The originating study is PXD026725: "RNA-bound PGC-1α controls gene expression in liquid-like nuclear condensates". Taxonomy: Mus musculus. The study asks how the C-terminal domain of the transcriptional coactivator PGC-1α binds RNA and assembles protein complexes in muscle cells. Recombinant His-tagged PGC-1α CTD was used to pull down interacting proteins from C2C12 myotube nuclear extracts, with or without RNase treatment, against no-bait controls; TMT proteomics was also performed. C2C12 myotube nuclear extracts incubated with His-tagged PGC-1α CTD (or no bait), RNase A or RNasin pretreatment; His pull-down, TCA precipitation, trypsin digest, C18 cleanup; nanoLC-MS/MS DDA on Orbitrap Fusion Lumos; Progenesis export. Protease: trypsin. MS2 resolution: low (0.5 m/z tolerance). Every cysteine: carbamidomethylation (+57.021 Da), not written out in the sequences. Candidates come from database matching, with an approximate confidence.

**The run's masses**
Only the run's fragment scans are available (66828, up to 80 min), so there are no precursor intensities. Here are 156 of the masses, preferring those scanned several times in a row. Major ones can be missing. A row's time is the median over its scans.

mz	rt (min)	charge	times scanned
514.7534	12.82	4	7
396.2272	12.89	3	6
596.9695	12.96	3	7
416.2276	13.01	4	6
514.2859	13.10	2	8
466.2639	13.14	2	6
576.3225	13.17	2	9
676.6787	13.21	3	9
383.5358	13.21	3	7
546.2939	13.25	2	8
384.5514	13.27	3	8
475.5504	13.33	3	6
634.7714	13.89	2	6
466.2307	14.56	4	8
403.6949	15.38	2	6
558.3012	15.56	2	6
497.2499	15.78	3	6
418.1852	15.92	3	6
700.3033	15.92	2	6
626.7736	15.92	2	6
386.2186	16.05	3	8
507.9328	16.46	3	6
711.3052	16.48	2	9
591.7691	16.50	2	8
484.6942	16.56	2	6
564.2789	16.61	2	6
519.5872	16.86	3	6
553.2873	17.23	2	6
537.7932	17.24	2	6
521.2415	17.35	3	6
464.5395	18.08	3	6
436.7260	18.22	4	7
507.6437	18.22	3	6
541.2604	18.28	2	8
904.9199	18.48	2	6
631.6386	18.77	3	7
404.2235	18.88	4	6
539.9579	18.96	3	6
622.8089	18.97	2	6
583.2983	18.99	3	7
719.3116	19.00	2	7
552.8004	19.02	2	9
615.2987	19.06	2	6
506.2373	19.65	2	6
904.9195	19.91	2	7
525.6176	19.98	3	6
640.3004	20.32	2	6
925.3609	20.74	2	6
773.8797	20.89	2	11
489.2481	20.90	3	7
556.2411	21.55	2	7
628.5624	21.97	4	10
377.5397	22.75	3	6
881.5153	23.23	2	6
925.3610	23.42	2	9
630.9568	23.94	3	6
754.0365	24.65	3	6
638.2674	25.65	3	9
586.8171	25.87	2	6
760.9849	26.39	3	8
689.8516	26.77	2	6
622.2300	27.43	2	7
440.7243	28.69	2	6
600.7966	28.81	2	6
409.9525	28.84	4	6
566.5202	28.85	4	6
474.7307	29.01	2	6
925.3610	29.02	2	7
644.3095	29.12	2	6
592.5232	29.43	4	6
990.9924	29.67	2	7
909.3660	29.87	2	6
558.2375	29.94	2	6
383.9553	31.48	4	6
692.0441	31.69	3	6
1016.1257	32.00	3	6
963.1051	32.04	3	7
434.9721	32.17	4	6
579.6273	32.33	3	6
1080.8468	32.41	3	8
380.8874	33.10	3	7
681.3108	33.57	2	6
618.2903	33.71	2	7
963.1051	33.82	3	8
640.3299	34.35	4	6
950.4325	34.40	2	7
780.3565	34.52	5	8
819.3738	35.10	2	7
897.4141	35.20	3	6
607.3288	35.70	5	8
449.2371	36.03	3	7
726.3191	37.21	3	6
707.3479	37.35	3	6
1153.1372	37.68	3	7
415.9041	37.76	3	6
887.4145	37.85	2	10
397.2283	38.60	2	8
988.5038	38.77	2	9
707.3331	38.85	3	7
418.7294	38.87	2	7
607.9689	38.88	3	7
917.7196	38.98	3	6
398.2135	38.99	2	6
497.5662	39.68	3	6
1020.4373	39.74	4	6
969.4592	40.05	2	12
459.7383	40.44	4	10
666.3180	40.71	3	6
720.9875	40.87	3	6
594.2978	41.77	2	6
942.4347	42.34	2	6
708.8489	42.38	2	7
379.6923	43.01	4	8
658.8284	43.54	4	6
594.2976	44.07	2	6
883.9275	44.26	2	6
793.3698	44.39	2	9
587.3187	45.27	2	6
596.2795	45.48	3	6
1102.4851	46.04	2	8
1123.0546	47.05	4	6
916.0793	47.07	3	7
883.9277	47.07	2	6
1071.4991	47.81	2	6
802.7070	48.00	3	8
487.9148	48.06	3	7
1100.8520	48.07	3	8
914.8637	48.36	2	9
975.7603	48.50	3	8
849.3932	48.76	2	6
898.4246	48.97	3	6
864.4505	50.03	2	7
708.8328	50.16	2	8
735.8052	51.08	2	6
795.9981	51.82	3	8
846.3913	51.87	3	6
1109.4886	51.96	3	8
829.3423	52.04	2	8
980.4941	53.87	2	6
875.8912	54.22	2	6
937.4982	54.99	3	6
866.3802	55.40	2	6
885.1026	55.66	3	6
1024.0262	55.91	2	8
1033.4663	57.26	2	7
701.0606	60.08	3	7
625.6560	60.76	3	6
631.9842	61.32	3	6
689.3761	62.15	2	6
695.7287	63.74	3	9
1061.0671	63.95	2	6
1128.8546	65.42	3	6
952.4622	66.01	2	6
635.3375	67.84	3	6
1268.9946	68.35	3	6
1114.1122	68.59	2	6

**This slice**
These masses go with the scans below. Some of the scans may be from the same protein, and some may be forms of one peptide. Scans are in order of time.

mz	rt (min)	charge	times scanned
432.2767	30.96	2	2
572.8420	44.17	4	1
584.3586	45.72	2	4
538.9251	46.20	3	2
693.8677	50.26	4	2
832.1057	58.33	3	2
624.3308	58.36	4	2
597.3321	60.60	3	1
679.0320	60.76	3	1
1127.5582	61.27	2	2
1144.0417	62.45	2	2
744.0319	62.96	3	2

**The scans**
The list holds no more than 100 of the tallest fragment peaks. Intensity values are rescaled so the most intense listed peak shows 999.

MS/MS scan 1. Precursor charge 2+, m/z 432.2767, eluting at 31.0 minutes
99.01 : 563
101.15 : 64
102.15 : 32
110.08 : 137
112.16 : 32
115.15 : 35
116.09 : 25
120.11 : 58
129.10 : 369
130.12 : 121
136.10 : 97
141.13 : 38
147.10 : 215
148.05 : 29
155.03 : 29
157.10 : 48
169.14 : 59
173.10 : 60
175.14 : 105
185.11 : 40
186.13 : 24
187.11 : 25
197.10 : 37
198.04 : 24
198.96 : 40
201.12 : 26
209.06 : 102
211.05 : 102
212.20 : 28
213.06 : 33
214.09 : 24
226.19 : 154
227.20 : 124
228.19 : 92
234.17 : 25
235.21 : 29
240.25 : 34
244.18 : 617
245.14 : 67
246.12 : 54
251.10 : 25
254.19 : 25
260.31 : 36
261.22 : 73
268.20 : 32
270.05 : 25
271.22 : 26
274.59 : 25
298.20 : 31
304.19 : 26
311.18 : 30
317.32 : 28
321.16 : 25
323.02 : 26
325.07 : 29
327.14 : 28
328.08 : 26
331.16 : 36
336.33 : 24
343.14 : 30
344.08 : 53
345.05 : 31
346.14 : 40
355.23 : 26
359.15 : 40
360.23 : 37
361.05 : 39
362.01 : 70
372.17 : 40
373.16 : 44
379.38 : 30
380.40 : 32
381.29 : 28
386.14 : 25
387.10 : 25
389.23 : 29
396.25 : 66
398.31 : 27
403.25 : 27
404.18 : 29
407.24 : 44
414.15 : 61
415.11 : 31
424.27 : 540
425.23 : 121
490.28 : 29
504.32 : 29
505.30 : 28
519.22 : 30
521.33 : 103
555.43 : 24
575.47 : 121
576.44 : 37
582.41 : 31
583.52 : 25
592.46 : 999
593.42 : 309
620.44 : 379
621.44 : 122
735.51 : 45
Assignments: {"y1": 147.10, "y2": 244.18, "b3": 311.18, "b4": 424.27, "b5": 521.33, "b6": 620.44, "y2-H2O": 226.19, "b2-NH3": 197.10, "b4-NH3": 407.24, "b5-NH3": 504.32, "a1": 129.10, "b4 iso1": 425.23, "b6 iso1": 621.44}
First choice: RGPLPVPK
Chance of being right: 95%
Source protein: Proline-serine-threonine phosphatase-interacting protein 2 (Pstpip2, Q99M15)

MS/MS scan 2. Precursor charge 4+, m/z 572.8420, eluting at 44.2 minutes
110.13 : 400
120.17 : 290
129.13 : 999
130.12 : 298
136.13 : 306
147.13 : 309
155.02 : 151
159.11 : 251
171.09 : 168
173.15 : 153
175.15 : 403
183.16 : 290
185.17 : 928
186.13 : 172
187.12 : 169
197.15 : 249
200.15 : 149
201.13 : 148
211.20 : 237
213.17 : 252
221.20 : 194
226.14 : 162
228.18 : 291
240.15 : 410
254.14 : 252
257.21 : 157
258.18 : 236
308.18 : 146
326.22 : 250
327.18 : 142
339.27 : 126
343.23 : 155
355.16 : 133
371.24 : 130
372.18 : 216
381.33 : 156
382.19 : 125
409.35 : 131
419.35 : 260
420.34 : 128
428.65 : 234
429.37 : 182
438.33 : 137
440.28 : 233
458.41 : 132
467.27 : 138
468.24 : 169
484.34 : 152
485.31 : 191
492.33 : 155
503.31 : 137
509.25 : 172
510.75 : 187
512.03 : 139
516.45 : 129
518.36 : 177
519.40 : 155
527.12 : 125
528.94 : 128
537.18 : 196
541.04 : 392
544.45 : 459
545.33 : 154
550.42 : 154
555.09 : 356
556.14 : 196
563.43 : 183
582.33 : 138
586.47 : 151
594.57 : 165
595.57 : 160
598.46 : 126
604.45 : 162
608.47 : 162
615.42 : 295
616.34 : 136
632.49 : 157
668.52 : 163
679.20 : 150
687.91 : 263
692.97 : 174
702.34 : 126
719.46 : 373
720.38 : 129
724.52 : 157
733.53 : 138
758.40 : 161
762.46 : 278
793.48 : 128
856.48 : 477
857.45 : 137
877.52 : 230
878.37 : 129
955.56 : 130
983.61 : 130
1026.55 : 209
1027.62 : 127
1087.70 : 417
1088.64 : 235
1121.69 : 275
Assignments: {"y1": 147.13, "y4": 419.35, "y5": 518.36, "y7": 719.46, "y8": 856.48, "y9": 955.56, "y10": 1026.55, "y11^2+": 563.43, "y13^2+": 668.52, "b2": 213.17, "b11^2+": 582.33, "y1-H2O": 129.13, "y2-H2O": 257.21, "y2-NH3": 258.18, "y7-NH3": 702.34, "b4-H2O": 339.27, "a2": 185.17, "H immonium": 110.13, "y7 iso1": 720.38, "y8 iso1": 857.45, "y10 iso1": 1027.62}
First choice: VLGSINIKKPLVAVHSNVSGQK
Chance of being right: 99%
Source protein: Malonyl-CoA-acyl carrier protein transacylase, mitochondrial (Mcat, Q8R3F5)

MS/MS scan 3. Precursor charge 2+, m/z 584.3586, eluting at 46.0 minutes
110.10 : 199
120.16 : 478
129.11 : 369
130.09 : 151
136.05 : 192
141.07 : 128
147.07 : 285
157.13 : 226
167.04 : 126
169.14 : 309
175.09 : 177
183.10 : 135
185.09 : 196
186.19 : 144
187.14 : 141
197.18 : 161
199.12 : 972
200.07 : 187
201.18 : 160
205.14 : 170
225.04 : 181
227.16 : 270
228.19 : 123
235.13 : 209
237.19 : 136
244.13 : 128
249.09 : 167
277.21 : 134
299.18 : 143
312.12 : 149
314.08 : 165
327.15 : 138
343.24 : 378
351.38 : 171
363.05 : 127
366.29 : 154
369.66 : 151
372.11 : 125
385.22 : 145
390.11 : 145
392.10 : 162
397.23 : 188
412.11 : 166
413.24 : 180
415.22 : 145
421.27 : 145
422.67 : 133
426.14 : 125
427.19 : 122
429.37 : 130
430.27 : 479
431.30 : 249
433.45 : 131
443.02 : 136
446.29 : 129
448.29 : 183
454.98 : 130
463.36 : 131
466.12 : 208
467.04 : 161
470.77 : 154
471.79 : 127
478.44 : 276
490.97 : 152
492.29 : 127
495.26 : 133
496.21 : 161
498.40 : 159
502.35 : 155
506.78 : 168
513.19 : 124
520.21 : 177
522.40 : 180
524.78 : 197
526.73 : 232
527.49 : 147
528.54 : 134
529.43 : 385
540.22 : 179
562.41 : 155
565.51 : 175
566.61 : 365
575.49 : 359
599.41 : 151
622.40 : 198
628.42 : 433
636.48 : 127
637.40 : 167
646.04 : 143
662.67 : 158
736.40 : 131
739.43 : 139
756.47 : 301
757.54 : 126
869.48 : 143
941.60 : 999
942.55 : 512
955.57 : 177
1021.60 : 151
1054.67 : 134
Assignments: {"y1": 147.07, "y3": 343.24, "y4": 430.27, "y5": 529.43, "y6": 628.42, "y7": 756.47, "y9": 941.60, "y10": 1054.67, "b2": 227.16, "b10": 1021.60, "y1-H2O": 129.11, "y4-NH3": 413.24, "y7-NH3": 739.43, "b6-NH3": 622.40, "a2": 199.12, "parent-H2O^2+": 575.49, "y7 iso1": 757.54, "y9 iso1": 942.55}
First choice: LLGQQVVSPVK
Chance of being right: 99%
Source protein: Malonyl-CoA-acyl carrier protein transacylase, mitochondrial (Mcat, Q8R3F5)

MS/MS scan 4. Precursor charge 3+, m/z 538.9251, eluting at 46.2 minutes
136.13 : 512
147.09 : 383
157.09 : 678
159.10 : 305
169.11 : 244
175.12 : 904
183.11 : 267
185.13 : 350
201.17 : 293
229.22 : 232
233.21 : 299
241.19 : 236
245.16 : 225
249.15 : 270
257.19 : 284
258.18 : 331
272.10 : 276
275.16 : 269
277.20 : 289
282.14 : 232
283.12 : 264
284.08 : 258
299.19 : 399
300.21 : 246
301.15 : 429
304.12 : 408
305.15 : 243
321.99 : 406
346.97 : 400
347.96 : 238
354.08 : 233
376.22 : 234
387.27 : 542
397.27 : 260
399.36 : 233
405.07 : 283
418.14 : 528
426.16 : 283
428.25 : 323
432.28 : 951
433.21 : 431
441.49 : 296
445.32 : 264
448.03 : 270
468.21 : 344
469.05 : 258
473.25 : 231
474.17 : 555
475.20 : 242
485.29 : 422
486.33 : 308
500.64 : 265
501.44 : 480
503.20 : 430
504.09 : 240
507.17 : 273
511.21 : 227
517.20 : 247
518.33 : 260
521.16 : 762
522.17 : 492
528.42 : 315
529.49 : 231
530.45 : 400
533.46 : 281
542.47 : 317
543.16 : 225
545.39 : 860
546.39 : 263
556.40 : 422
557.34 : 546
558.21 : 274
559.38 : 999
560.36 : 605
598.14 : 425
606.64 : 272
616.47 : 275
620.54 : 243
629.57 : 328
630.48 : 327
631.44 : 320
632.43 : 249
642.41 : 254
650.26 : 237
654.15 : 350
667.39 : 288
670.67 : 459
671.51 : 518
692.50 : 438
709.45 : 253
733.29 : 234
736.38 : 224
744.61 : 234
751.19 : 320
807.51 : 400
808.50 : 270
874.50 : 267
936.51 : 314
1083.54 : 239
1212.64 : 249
Assignments: {"y1": 175.12, "y2": 304.12, "y3": 432.28, "y4": 545.39, "y5": 692.50, "y6": 807.51, "y7": 936.51, "y8": 1083.54, "y8^2+": 542.47, "y9": 1212.64, "y10^2+": 670.67, "y11^2+": 751.19, "b2": 275.16, "y1-H2O": 157.09, "y9^3+ or b6^2+": 405.07, "y4 iso1": 546.39, "y6 iso1": 808.50}
First choice: NCKEFEDFLKER
Chance of being right: 99%
Source protein: Proline-serine-threonine phosphatase-interacting protein 2 (Pstpip2, Q99M15)

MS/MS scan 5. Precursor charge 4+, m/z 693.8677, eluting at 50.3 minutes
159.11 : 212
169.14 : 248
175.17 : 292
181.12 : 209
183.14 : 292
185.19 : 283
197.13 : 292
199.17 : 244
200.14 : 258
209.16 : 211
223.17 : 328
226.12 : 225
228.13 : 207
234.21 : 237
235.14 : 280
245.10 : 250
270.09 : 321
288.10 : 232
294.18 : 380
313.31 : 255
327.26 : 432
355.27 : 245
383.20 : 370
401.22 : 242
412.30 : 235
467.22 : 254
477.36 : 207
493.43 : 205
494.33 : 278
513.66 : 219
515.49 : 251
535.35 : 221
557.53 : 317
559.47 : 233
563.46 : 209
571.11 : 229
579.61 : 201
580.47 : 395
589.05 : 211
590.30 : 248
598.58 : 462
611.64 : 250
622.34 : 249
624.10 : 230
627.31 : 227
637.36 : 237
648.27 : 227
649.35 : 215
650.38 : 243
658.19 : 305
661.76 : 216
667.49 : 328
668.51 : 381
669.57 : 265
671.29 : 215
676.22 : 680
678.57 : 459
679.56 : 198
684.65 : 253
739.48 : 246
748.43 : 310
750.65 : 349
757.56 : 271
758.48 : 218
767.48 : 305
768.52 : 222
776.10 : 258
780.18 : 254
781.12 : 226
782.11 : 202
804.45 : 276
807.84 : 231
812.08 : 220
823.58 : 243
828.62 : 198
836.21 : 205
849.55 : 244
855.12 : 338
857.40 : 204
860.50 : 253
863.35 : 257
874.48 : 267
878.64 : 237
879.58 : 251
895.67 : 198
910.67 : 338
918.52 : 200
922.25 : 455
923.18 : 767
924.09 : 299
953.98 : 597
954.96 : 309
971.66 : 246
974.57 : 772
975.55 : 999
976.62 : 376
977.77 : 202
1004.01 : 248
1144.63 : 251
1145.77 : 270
Assignments: {"y1": 175.17, "y4": 580.47, "y5": 667.49, "y6": 804.45, "y11^2+": 748.43, "y14^2+": 910.67, "y15^2+": 953.98, "b6": 668.51, "b7": 767.48, "y4-NH3": 563.46, "W immonium": 159.11}
First choice: KLLGQQVVSPVKWEQTM[+15.9949]HSIYER
Chance of being right: 99%
Source protein: Malonyl-CoA-acyl carrier protein transacylase, mitochondrial (Mcat, Q8R3F5)

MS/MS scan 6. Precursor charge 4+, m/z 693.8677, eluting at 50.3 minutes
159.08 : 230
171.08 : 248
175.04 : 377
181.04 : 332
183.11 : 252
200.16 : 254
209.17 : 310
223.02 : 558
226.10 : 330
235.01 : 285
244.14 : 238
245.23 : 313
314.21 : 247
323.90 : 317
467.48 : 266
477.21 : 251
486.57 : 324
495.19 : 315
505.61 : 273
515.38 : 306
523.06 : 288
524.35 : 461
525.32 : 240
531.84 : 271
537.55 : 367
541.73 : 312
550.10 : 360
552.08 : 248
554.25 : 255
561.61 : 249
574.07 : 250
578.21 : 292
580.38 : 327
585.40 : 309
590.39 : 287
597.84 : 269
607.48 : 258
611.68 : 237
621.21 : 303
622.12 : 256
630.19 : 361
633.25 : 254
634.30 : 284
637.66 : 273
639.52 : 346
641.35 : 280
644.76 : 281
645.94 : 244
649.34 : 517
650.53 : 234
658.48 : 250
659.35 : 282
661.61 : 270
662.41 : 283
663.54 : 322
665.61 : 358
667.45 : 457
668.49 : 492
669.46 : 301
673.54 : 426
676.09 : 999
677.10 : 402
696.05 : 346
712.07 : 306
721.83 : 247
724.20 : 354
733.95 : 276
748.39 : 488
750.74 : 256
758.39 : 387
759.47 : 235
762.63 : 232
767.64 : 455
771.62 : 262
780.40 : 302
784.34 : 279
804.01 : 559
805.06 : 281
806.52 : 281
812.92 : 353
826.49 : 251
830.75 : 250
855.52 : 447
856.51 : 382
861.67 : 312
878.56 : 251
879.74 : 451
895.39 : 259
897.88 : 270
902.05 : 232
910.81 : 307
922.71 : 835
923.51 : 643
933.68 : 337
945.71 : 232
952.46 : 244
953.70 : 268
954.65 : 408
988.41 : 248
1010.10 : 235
The same precursor as scan 5 and at about the same time. Shared peaks include scan 5's b6, b7, y1, y4, y5, y11^2+ and y14^2+.
Assignments: {"y1": 175.04, "y3": 467.48, "y4": 580.38, "y5": 667.45, "y11^2+": 748.39, "y14^2+": 910.81, "b6": 668.49, "b7": 767.64, "b9": 953.70, "b12^2+": 639.52, "W immonium": 159.08}
First choice: KLLGQQVVSPVKWEQTM[+15.9949]HSIYER
Chance of being right: 99%
Source protein: Malonyl-CoA-acyl carrier protein transacylase, mitochondrial (Mcat, Q8R3F5)

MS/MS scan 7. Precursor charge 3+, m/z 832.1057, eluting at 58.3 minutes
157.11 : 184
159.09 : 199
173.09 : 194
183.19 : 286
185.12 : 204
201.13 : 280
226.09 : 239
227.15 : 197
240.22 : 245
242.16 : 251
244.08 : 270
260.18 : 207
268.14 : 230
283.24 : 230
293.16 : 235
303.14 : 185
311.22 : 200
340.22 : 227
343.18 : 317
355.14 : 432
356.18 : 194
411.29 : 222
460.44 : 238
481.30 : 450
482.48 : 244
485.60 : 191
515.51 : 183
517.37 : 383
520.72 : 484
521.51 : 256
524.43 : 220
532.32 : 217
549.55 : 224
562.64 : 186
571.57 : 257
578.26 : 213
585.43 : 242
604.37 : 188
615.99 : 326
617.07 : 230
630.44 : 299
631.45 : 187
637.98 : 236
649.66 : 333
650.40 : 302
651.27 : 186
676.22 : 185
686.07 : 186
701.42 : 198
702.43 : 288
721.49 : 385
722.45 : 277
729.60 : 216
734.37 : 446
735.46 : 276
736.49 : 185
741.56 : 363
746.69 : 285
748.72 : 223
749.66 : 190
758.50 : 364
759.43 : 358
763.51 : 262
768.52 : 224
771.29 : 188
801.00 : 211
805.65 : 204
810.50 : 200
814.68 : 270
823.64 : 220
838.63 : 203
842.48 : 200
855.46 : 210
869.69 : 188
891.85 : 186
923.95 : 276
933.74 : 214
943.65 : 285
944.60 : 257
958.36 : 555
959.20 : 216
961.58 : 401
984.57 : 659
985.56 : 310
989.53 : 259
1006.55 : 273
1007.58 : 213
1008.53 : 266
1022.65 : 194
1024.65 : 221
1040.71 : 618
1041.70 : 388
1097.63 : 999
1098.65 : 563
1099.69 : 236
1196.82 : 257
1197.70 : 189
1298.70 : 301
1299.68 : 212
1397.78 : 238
Assignments: {"y2": 260.18, "y4": 460.44, "y5": 517.37, "y6": 630.44, "y7": 758.50, "y9": 943.65, "y10": 1040.71, "y11": 1097.63, "y11^2+": 549.55, "y12": 1196.82, "b6": 721.49, "b9": 1006.55, "b10^2+": 585.43, "b11": 1298.70, "b11^2+": 649.66, "b12": 1397.78, "y10-H2O": 1022.65, "b2-NH3": 240.22, "b18^2+ or b9-NH3": 989.53, "b9 iso1": 1007.58, "y10 iso1": 1041.70, "y11 iso1": 1098.65, "y12 iso1": 1197.70, "b11 iso1": 1299.68}
First choice: KKGMEFPSTYEVGPGQQLGSILK
Chance of being right: 99%
Source protein: Malonyl-CoA-acyl carrier protein transacylase, mitochondrial (Mcat, Q8R3F5)

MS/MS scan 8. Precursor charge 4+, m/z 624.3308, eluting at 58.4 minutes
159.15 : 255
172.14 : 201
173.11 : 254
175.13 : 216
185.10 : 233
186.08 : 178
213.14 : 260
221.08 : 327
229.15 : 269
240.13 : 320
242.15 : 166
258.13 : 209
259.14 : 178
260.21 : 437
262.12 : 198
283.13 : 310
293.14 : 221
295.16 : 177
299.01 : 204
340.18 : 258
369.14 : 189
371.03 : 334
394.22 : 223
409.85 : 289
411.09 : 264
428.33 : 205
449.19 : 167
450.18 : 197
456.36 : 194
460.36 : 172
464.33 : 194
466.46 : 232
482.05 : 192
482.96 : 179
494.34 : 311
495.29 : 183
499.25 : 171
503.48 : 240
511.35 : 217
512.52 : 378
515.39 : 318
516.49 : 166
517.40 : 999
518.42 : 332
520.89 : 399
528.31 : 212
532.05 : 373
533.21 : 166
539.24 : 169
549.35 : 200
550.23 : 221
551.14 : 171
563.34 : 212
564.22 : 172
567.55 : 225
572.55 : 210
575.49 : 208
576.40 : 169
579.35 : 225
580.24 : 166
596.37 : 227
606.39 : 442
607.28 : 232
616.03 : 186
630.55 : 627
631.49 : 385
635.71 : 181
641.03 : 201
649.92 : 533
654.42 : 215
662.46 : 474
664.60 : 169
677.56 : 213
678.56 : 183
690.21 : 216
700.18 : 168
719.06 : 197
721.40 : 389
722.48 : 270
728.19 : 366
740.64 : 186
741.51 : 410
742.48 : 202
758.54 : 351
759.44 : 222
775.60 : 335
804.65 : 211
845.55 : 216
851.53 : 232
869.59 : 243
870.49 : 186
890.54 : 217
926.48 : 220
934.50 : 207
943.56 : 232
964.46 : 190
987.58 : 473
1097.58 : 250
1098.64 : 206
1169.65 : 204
The same neutral mass as scan 7, at another charge and at about the same time. Recurring here: that scan's b11^2+, y2, y4, y5, y6, y7, y9 and y11^2+.
Assignments: {"y2": 260.21, "y4": 460.36, "y5": 517.40, "y6": 630.55, "y7": 758.54, "y9": 943.56, "y10^2+": 520.89, "y11^2+": 549.35, "b6": 721.40, "b7^2+": 409.85, "b10": 1169.65, "b11^2+": 649.92, "b13^2+": 728.19, "y7-NH3": 741.51, "b4-NH3": 428.33, "y5 iso1": 518.42, "y7-NH3 iso1": 742.48, "y7 iso1": 759.44}
First choice: KKGMEFPSTYEVGPGQQLGSILK
Chance of being right: 99%
Source protein: Malonyl-CoA-acyl carrier protein transacylase, mitochondrial (Mcat, Q8R3F5)

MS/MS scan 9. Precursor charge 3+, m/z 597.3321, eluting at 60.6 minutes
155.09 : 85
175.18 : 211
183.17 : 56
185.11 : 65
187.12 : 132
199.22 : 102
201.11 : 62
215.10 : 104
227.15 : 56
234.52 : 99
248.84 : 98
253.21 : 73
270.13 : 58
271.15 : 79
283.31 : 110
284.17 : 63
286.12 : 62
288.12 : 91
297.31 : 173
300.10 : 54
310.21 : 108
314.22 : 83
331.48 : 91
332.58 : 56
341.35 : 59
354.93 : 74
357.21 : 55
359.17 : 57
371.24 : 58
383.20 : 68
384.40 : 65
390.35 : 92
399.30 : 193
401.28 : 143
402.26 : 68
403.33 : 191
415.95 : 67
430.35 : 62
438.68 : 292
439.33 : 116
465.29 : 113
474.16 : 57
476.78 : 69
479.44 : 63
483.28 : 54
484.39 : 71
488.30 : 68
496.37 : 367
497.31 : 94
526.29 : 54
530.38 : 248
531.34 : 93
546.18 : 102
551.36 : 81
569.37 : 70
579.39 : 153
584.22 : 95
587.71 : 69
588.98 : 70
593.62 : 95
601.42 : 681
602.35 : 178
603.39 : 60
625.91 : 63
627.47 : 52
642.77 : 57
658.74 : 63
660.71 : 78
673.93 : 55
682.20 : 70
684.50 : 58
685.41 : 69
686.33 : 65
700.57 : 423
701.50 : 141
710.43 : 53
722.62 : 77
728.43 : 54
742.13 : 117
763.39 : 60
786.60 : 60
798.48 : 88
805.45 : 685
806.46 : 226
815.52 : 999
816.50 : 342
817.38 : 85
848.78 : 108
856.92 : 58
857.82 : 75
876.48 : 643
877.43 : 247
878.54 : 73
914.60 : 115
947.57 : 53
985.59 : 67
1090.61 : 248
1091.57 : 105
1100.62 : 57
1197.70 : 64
Assignments: {"y1": 175.18, "y2": 288.12, "y3": 401.28, "y4": 530.38, "y5": 601.42, "y6": 700.57, "y7": 815.52, "y8": 914.60, "y9": 985.59, "y10": 1100.62, "y11": 1197.70, "b3": 399.30, "b4": 496.37, "b4^2+": 248.84, "b5^2+": 297.31, "b7": 805.45, "b7^2+": 403.33, "b8": 876.48, "b8^2+": 438.68, "b9^2+": 488.30, "b10": 1090.61, "b10^2+": 546.18, "y7-NH3": 798.48, "b2-NH3": 253.21, "a3": 371.24, "b4 iso1": 497.31, "y4 iso1": 531.34, "y5 iso1": 602.35, "y6 iso1": 701.50, "b7 iso1": 806.46, "y7 iso1": 816.50, "b8 iso1": 877.43, "b10 iso1": 1091.57}
First choice: LREPPPDAVDVAELLR
Chance of being right: 99%
Source protein: Malonyl-CoA-acyl carrier protein transacylase, mitochondrial (Mcat, Q8R3F5)

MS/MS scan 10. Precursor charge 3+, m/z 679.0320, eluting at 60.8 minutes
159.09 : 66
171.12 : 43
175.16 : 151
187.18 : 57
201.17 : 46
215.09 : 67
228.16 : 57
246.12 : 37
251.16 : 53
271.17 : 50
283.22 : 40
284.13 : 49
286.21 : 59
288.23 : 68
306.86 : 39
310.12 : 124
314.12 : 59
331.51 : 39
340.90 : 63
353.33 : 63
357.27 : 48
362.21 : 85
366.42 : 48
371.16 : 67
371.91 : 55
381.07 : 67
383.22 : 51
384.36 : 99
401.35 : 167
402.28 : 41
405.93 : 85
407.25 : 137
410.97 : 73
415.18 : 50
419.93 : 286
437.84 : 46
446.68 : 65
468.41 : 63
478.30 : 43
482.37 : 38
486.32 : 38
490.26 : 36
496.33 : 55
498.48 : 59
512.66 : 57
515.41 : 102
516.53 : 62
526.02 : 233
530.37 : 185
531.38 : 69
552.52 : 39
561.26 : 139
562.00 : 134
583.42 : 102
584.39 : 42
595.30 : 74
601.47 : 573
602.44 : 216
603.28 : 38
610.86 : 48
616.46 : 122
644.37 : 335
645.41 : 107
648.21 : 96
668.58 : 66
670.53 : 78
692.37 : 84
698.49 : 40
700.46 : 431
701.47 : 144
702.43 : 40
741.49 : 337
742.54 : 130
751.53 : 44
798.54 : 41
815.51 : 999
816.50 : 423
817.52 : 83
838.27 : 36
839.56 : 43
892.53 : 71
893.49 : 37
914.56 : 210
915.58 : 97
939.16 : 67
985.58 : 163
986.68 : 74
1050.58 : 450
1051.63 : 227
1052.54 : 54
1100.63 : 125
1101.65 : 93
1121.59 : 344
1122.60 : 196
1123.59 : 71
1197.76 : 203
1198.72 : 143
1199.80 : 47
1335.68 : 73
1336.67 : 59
Against scan 9, this peptide measures about 245.10 Da heavier. The peaks in common include that scan's y4, y5, y6, y7, y8, y9, y10 and y11. Moved by the same mass, divided by the ion's charge: that scan's b3 to 644.37 (b6 here), b4 to 741.49 (b7 here), b5^2+ to 419.93 (b8^2+ here), b7 to 1050.58 (b10 here), b7^2+ to 526.02 (b10^2+ here).
Assignments: {"y1": 175.16, "y2": 288.23, "y3": 401.35, "y3^2+": 201.17, "y4": 530.37, "y5": 601.47, "y6": 700.46, "y7": 815.51, "y8": 914.56, "y9": 985.58, "y10": 1100.63, "y11": 1197.76, "y12^2+": 648.21, "y17^2+": 939.16, "b2": 159.09, "b3": 246.12, "b5": 515.41, "b6": 644.37, "b7": 741.49, "b8^2+": 419.93, "b9^2+": 468.41, "b10": 1050.58, "b10^2+": 526.02, "b11": 1121.59, "b11^2+": 561.26, "b12^2+": 610.86, "b13": 1335.68, "y2-NH3": 271.17, "y3-NH3": 384.36, "y5-H2O": 583.42, "b3-H2O": 228.16, "y3 iso1": 402.28, "y4 iso1": 531.38, "y5 iso1": 602.44, "b6 iso1": 645.41, "y6 iso1": 701.47, "b7 iso1": 742.54, "y7 iso1": 816.50, "y8 iso1": 915.58, "y9 iso1": 986.68, "b10 iso1": 1051.63, "y10 iso1": 1101.65, "b11 iso1": 1122.60, "y11 iso1": 1198.72, "b13 iso1": 1336.67}
First choice: ASSLREPPPDAVDVAELLR
Chance of being right: 99%
Source protein: Malonyl-CoA-acyl carrier protein transacylase, mitochondrial (Mcat, Q8R3F5)

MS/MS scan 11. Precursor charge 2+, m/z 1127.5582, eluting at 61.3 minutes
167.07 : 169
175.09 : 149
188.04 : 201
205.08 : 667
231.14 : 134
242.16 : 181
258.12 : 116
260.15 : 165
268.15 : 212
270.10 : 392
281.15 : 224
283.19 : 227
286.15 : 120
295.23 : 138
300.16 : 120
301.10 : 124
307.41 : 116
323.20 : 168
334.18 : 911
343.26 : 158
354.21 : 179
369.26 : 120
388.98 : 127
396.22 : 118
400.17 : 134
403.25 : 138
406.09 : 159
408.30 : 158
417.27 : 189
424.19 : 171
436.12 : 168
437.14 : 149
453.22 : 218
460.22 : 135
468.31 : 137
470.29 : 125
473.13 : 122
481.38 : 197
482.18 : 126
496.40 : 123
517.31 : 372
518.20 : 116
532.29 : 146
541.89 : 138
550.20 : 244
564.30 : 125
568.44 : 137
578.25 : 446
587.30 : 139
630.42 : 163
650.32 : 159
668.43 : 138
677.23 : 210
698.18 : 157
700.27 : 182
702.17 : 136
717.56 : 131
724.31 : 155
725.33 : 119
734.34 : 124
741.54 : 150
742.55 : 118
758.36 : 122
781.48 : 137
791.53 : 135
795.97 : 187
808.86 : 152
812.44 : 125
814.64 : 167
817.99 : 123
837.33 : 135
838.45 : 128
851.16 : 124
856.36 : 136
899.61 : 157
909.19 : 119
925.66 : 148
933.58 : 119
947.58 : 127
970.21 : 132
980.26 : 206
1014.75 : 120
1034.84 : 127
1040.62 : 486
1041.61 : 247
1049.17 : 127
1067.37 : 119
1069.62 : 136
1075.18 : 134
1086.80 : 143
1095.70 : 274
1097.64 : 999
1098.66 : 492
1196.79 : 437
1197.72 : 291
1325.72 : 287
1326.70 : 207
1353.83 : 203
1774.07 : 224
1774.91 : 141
Relative to scan 8, this peptide measures about 240.19 Da lighter. The peaks in common include scan 8's y2, y4, y5, y6 and y7.
Assignments: {"y2": 260.15, "y4": 460.22, "y5": 517.31, "y6": 630.42, "y7": 758.36, "y10": 1040.62, "y11": 1097.64, "y12": 1196.79, "y13": 1325.72, "y17": 1774.07, "b2": 205.08, "b3": 334.18, "b5": 578.25, "y2-H2O": 242.16, "a4": 453.22, "a5": 550.20, "y5 iso1": 518.20, "y10 iso1": 1041.61, "y11 iso1": 1098.66, "y12 iso1": 1197.72, "y13 iso1": 1326.70, "y17 iso1": 1774.91}
First choice: GM[+15.9949]EFPSTYEVGPGQQLGSILK
Chance of being right: 99%
Source protein: Malonyl-CoA-acyl carrier protein transacylase, mitochondrial (Mcat, Q8R3F5)

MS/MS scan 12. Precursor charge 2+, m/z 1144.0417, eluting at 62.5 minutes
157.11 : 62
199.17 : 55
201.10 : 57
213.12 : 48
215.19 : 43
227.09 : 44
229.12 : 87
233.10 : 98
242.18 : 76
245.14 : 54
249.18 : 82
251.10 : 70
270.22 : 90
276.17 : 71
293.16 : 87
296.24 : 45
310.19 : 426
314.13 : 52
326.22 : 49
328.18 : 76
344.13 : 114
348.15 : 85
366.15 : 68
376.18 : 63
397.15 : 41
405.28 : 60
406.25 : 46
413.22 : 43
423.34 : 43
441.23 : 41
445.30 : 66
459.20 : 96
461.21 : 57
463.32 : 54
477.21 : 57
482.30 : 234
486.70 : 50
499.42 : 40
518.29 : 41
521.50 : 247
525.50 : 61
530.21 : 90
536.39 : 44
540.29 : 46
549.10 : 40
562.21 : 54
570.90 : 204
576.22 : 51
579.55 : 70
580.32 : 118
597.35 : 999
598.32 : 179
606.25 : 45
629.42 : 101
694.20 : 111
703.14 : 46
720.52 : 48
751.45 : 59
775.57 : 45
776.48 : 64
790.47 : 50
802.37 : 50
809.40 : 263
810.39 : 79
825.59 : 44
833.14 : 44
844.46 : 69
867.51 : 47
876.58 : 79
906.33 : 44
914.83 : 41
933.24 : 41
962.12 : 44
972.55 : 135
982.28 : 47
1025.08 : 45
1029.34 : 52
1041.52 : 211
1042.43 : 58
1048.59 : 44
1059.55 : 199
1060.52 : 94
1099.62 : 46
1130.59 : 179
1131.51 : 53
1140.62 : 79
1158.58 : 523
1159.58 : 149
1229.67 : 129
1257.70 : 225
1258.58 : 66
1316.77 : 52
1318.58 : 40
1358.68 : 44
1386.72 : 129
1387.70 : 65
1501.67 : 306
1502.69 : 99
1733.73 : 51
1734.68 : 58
Assignments: {"y2": 310.19, "y3": 423.34, "y4": 536.39, "b2": 270.22, "b4": 482.30, "b5": 597.35, "b7": 809.40, "b8": 972.55, "b9": 1059.55, "b9^2+": 530.21, "b10": 1158.58, "b11": 1257.70, "b11^2+": 629.42, "b12": 1386.72, "b13": 1501.67, "y2-NH3": 293.16, "y3-H2O": 405.28, "y4-H2O": 518.29, "b5-NH3": 580.32, "b9-H2O": 1041.52, "b10-H2O": 1140.62, "b15-H2O": 1733.73, "a2": 242.18, "a10": 1130.59, "a11": 1229.67, "a12": 1358.68, "b6 or b12^2+": 694.20, "b5 iso1": 598.32, "b7 iso1": 810.39, "b9 iso1": 1060.52, "b10 iso1": 1159.58, "b11 iso1": 1258.58, "b12 iso1": 1387.70, "b13 iso1": 1502.69, "b15-H2O iso1": 1734.68}
First choice: RIPDDPDYSVVEDYSLLYQ
Chance of being right: 99%
Source protein: Proline-serine-threonine phosphatase-interacting protein 2 (Pstpip2, Q99M15)

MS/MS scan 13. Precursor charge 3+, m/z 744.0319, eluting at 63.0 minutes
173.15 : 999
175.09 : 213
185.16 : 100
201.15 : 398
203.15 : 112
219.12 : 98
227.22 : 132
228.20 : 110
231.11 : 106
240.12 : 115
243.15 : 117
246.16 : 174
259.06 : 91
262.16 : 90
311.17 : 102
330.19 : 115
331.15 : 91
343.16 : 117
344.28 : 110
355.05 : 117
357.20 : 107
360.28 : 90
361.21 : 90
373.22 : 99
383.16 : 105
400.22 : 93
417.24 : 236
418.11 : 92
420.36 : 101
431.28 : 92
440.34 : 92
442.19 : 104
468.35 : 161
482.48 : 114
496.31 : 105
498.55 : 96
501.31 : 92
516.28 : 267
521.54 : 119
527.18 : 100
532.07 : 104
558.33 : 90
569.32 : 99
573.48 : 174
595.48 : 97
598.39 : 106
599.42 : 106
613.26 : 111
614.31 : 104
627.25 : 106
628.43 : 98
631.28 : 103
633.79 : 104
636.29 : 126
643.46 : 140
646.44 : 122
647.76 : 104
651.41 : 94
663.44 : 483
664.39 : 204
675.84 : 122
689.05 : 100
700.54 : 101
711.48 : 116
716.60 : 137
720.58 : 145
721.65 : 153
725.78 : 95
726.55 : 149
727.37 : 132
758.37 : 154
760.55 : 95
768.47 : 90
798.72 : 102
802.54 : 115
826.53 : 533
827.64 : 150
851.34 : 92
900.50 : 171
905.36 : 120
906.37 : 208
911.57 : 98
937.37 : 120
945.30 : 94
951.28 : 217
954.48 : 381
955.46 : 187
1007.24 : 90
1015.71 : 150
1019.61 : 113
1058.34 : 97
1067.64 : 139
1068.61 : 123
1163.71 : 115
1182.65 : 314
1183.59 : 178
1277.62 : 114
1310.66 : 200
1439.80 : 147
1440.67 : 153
Assignments: {"y1": 175.09, "y3": 417.24, "y4": 516.28, "y5": 663.44, "y6": 826.53, "y7": 954.48, "y8": 1067.64, "y9": 1182.65, "y10": 1310.66, "y11": 1439.80, "y11^2+": 720.58, "y14^2+": 900.50, "y15^2+": 951.28, "y16^2+": 1015.71, "b2": 201.15, "b3": 330.19, "b4": 431.28, "y3-NH3": 400.22, "a2": 173.15, "y3 iso1": 418.11, "y5 iso1": 664.39, "y6 iso1": 827.64, "y7 iso1": 955.46, "y9 iso1": 1183.59, "y11 iso1": 1440.67}
First choice: SLETCSIEKDIQYFVNQR
Chance of being right: 99%
Source protein: Proline-serine-threonine phosphatase-interacting protein 2 (Pstpip2, Q99M15)

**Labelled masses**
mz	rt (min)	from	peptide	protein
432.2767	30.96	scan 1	RGPLPVPK	Pstpip2
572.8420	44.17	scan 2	VLGSINIKKPLVAVHSNVSGQK	Mcat
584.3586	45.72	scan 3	LLGQQVVSPVK	Mcat
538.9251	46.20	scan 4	NCKEFEDFLKER	Pstpip2
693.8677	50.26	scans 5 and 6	KLLGQQVVSPVKWEQTM[+15.9949]HSIYER	Mcat
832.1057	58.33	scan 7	KKGMEFPSTYEVGPGQQLGSILK	Mcat
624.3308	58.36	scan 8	KKGMEFPSTYEVGPGQQLGSILK	Mcat
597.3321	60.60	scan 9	LREPPPDAVDVAELLR	Mcat
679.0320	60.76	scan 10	ASSLREPPPDAVDVAELLR	Mcat
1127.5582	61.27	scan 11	GM[+15.9949]EFPSTYEVGPGQQLGSILK	Mcat
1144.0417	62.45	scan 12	RIPDDPDYSVVEDYSLLYQ	Pstpip2
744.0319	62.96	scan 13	SLETCSIEKDIQYFVNQR	Pstpip2

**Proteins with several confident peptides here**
- Scans 1, 4, 12 and 13: 4 peptides of Proline-serine-threonine phosphatase-interacting protein 2 (Pstpip2, Q99M15). These scans cover residues 34-45, 255-272 and 308-334 of its 334 residues.
- Scans 2, 3, 5, 6, 7, 8, 9, 10 and 11: 7 peptides of Malonyl-CoA-acyl carrier protein transacylase, mitochondrial (Mcat, Q8R3F5). These scans cover residues 20-38, 282-303 and 312-357 of its 381 residues.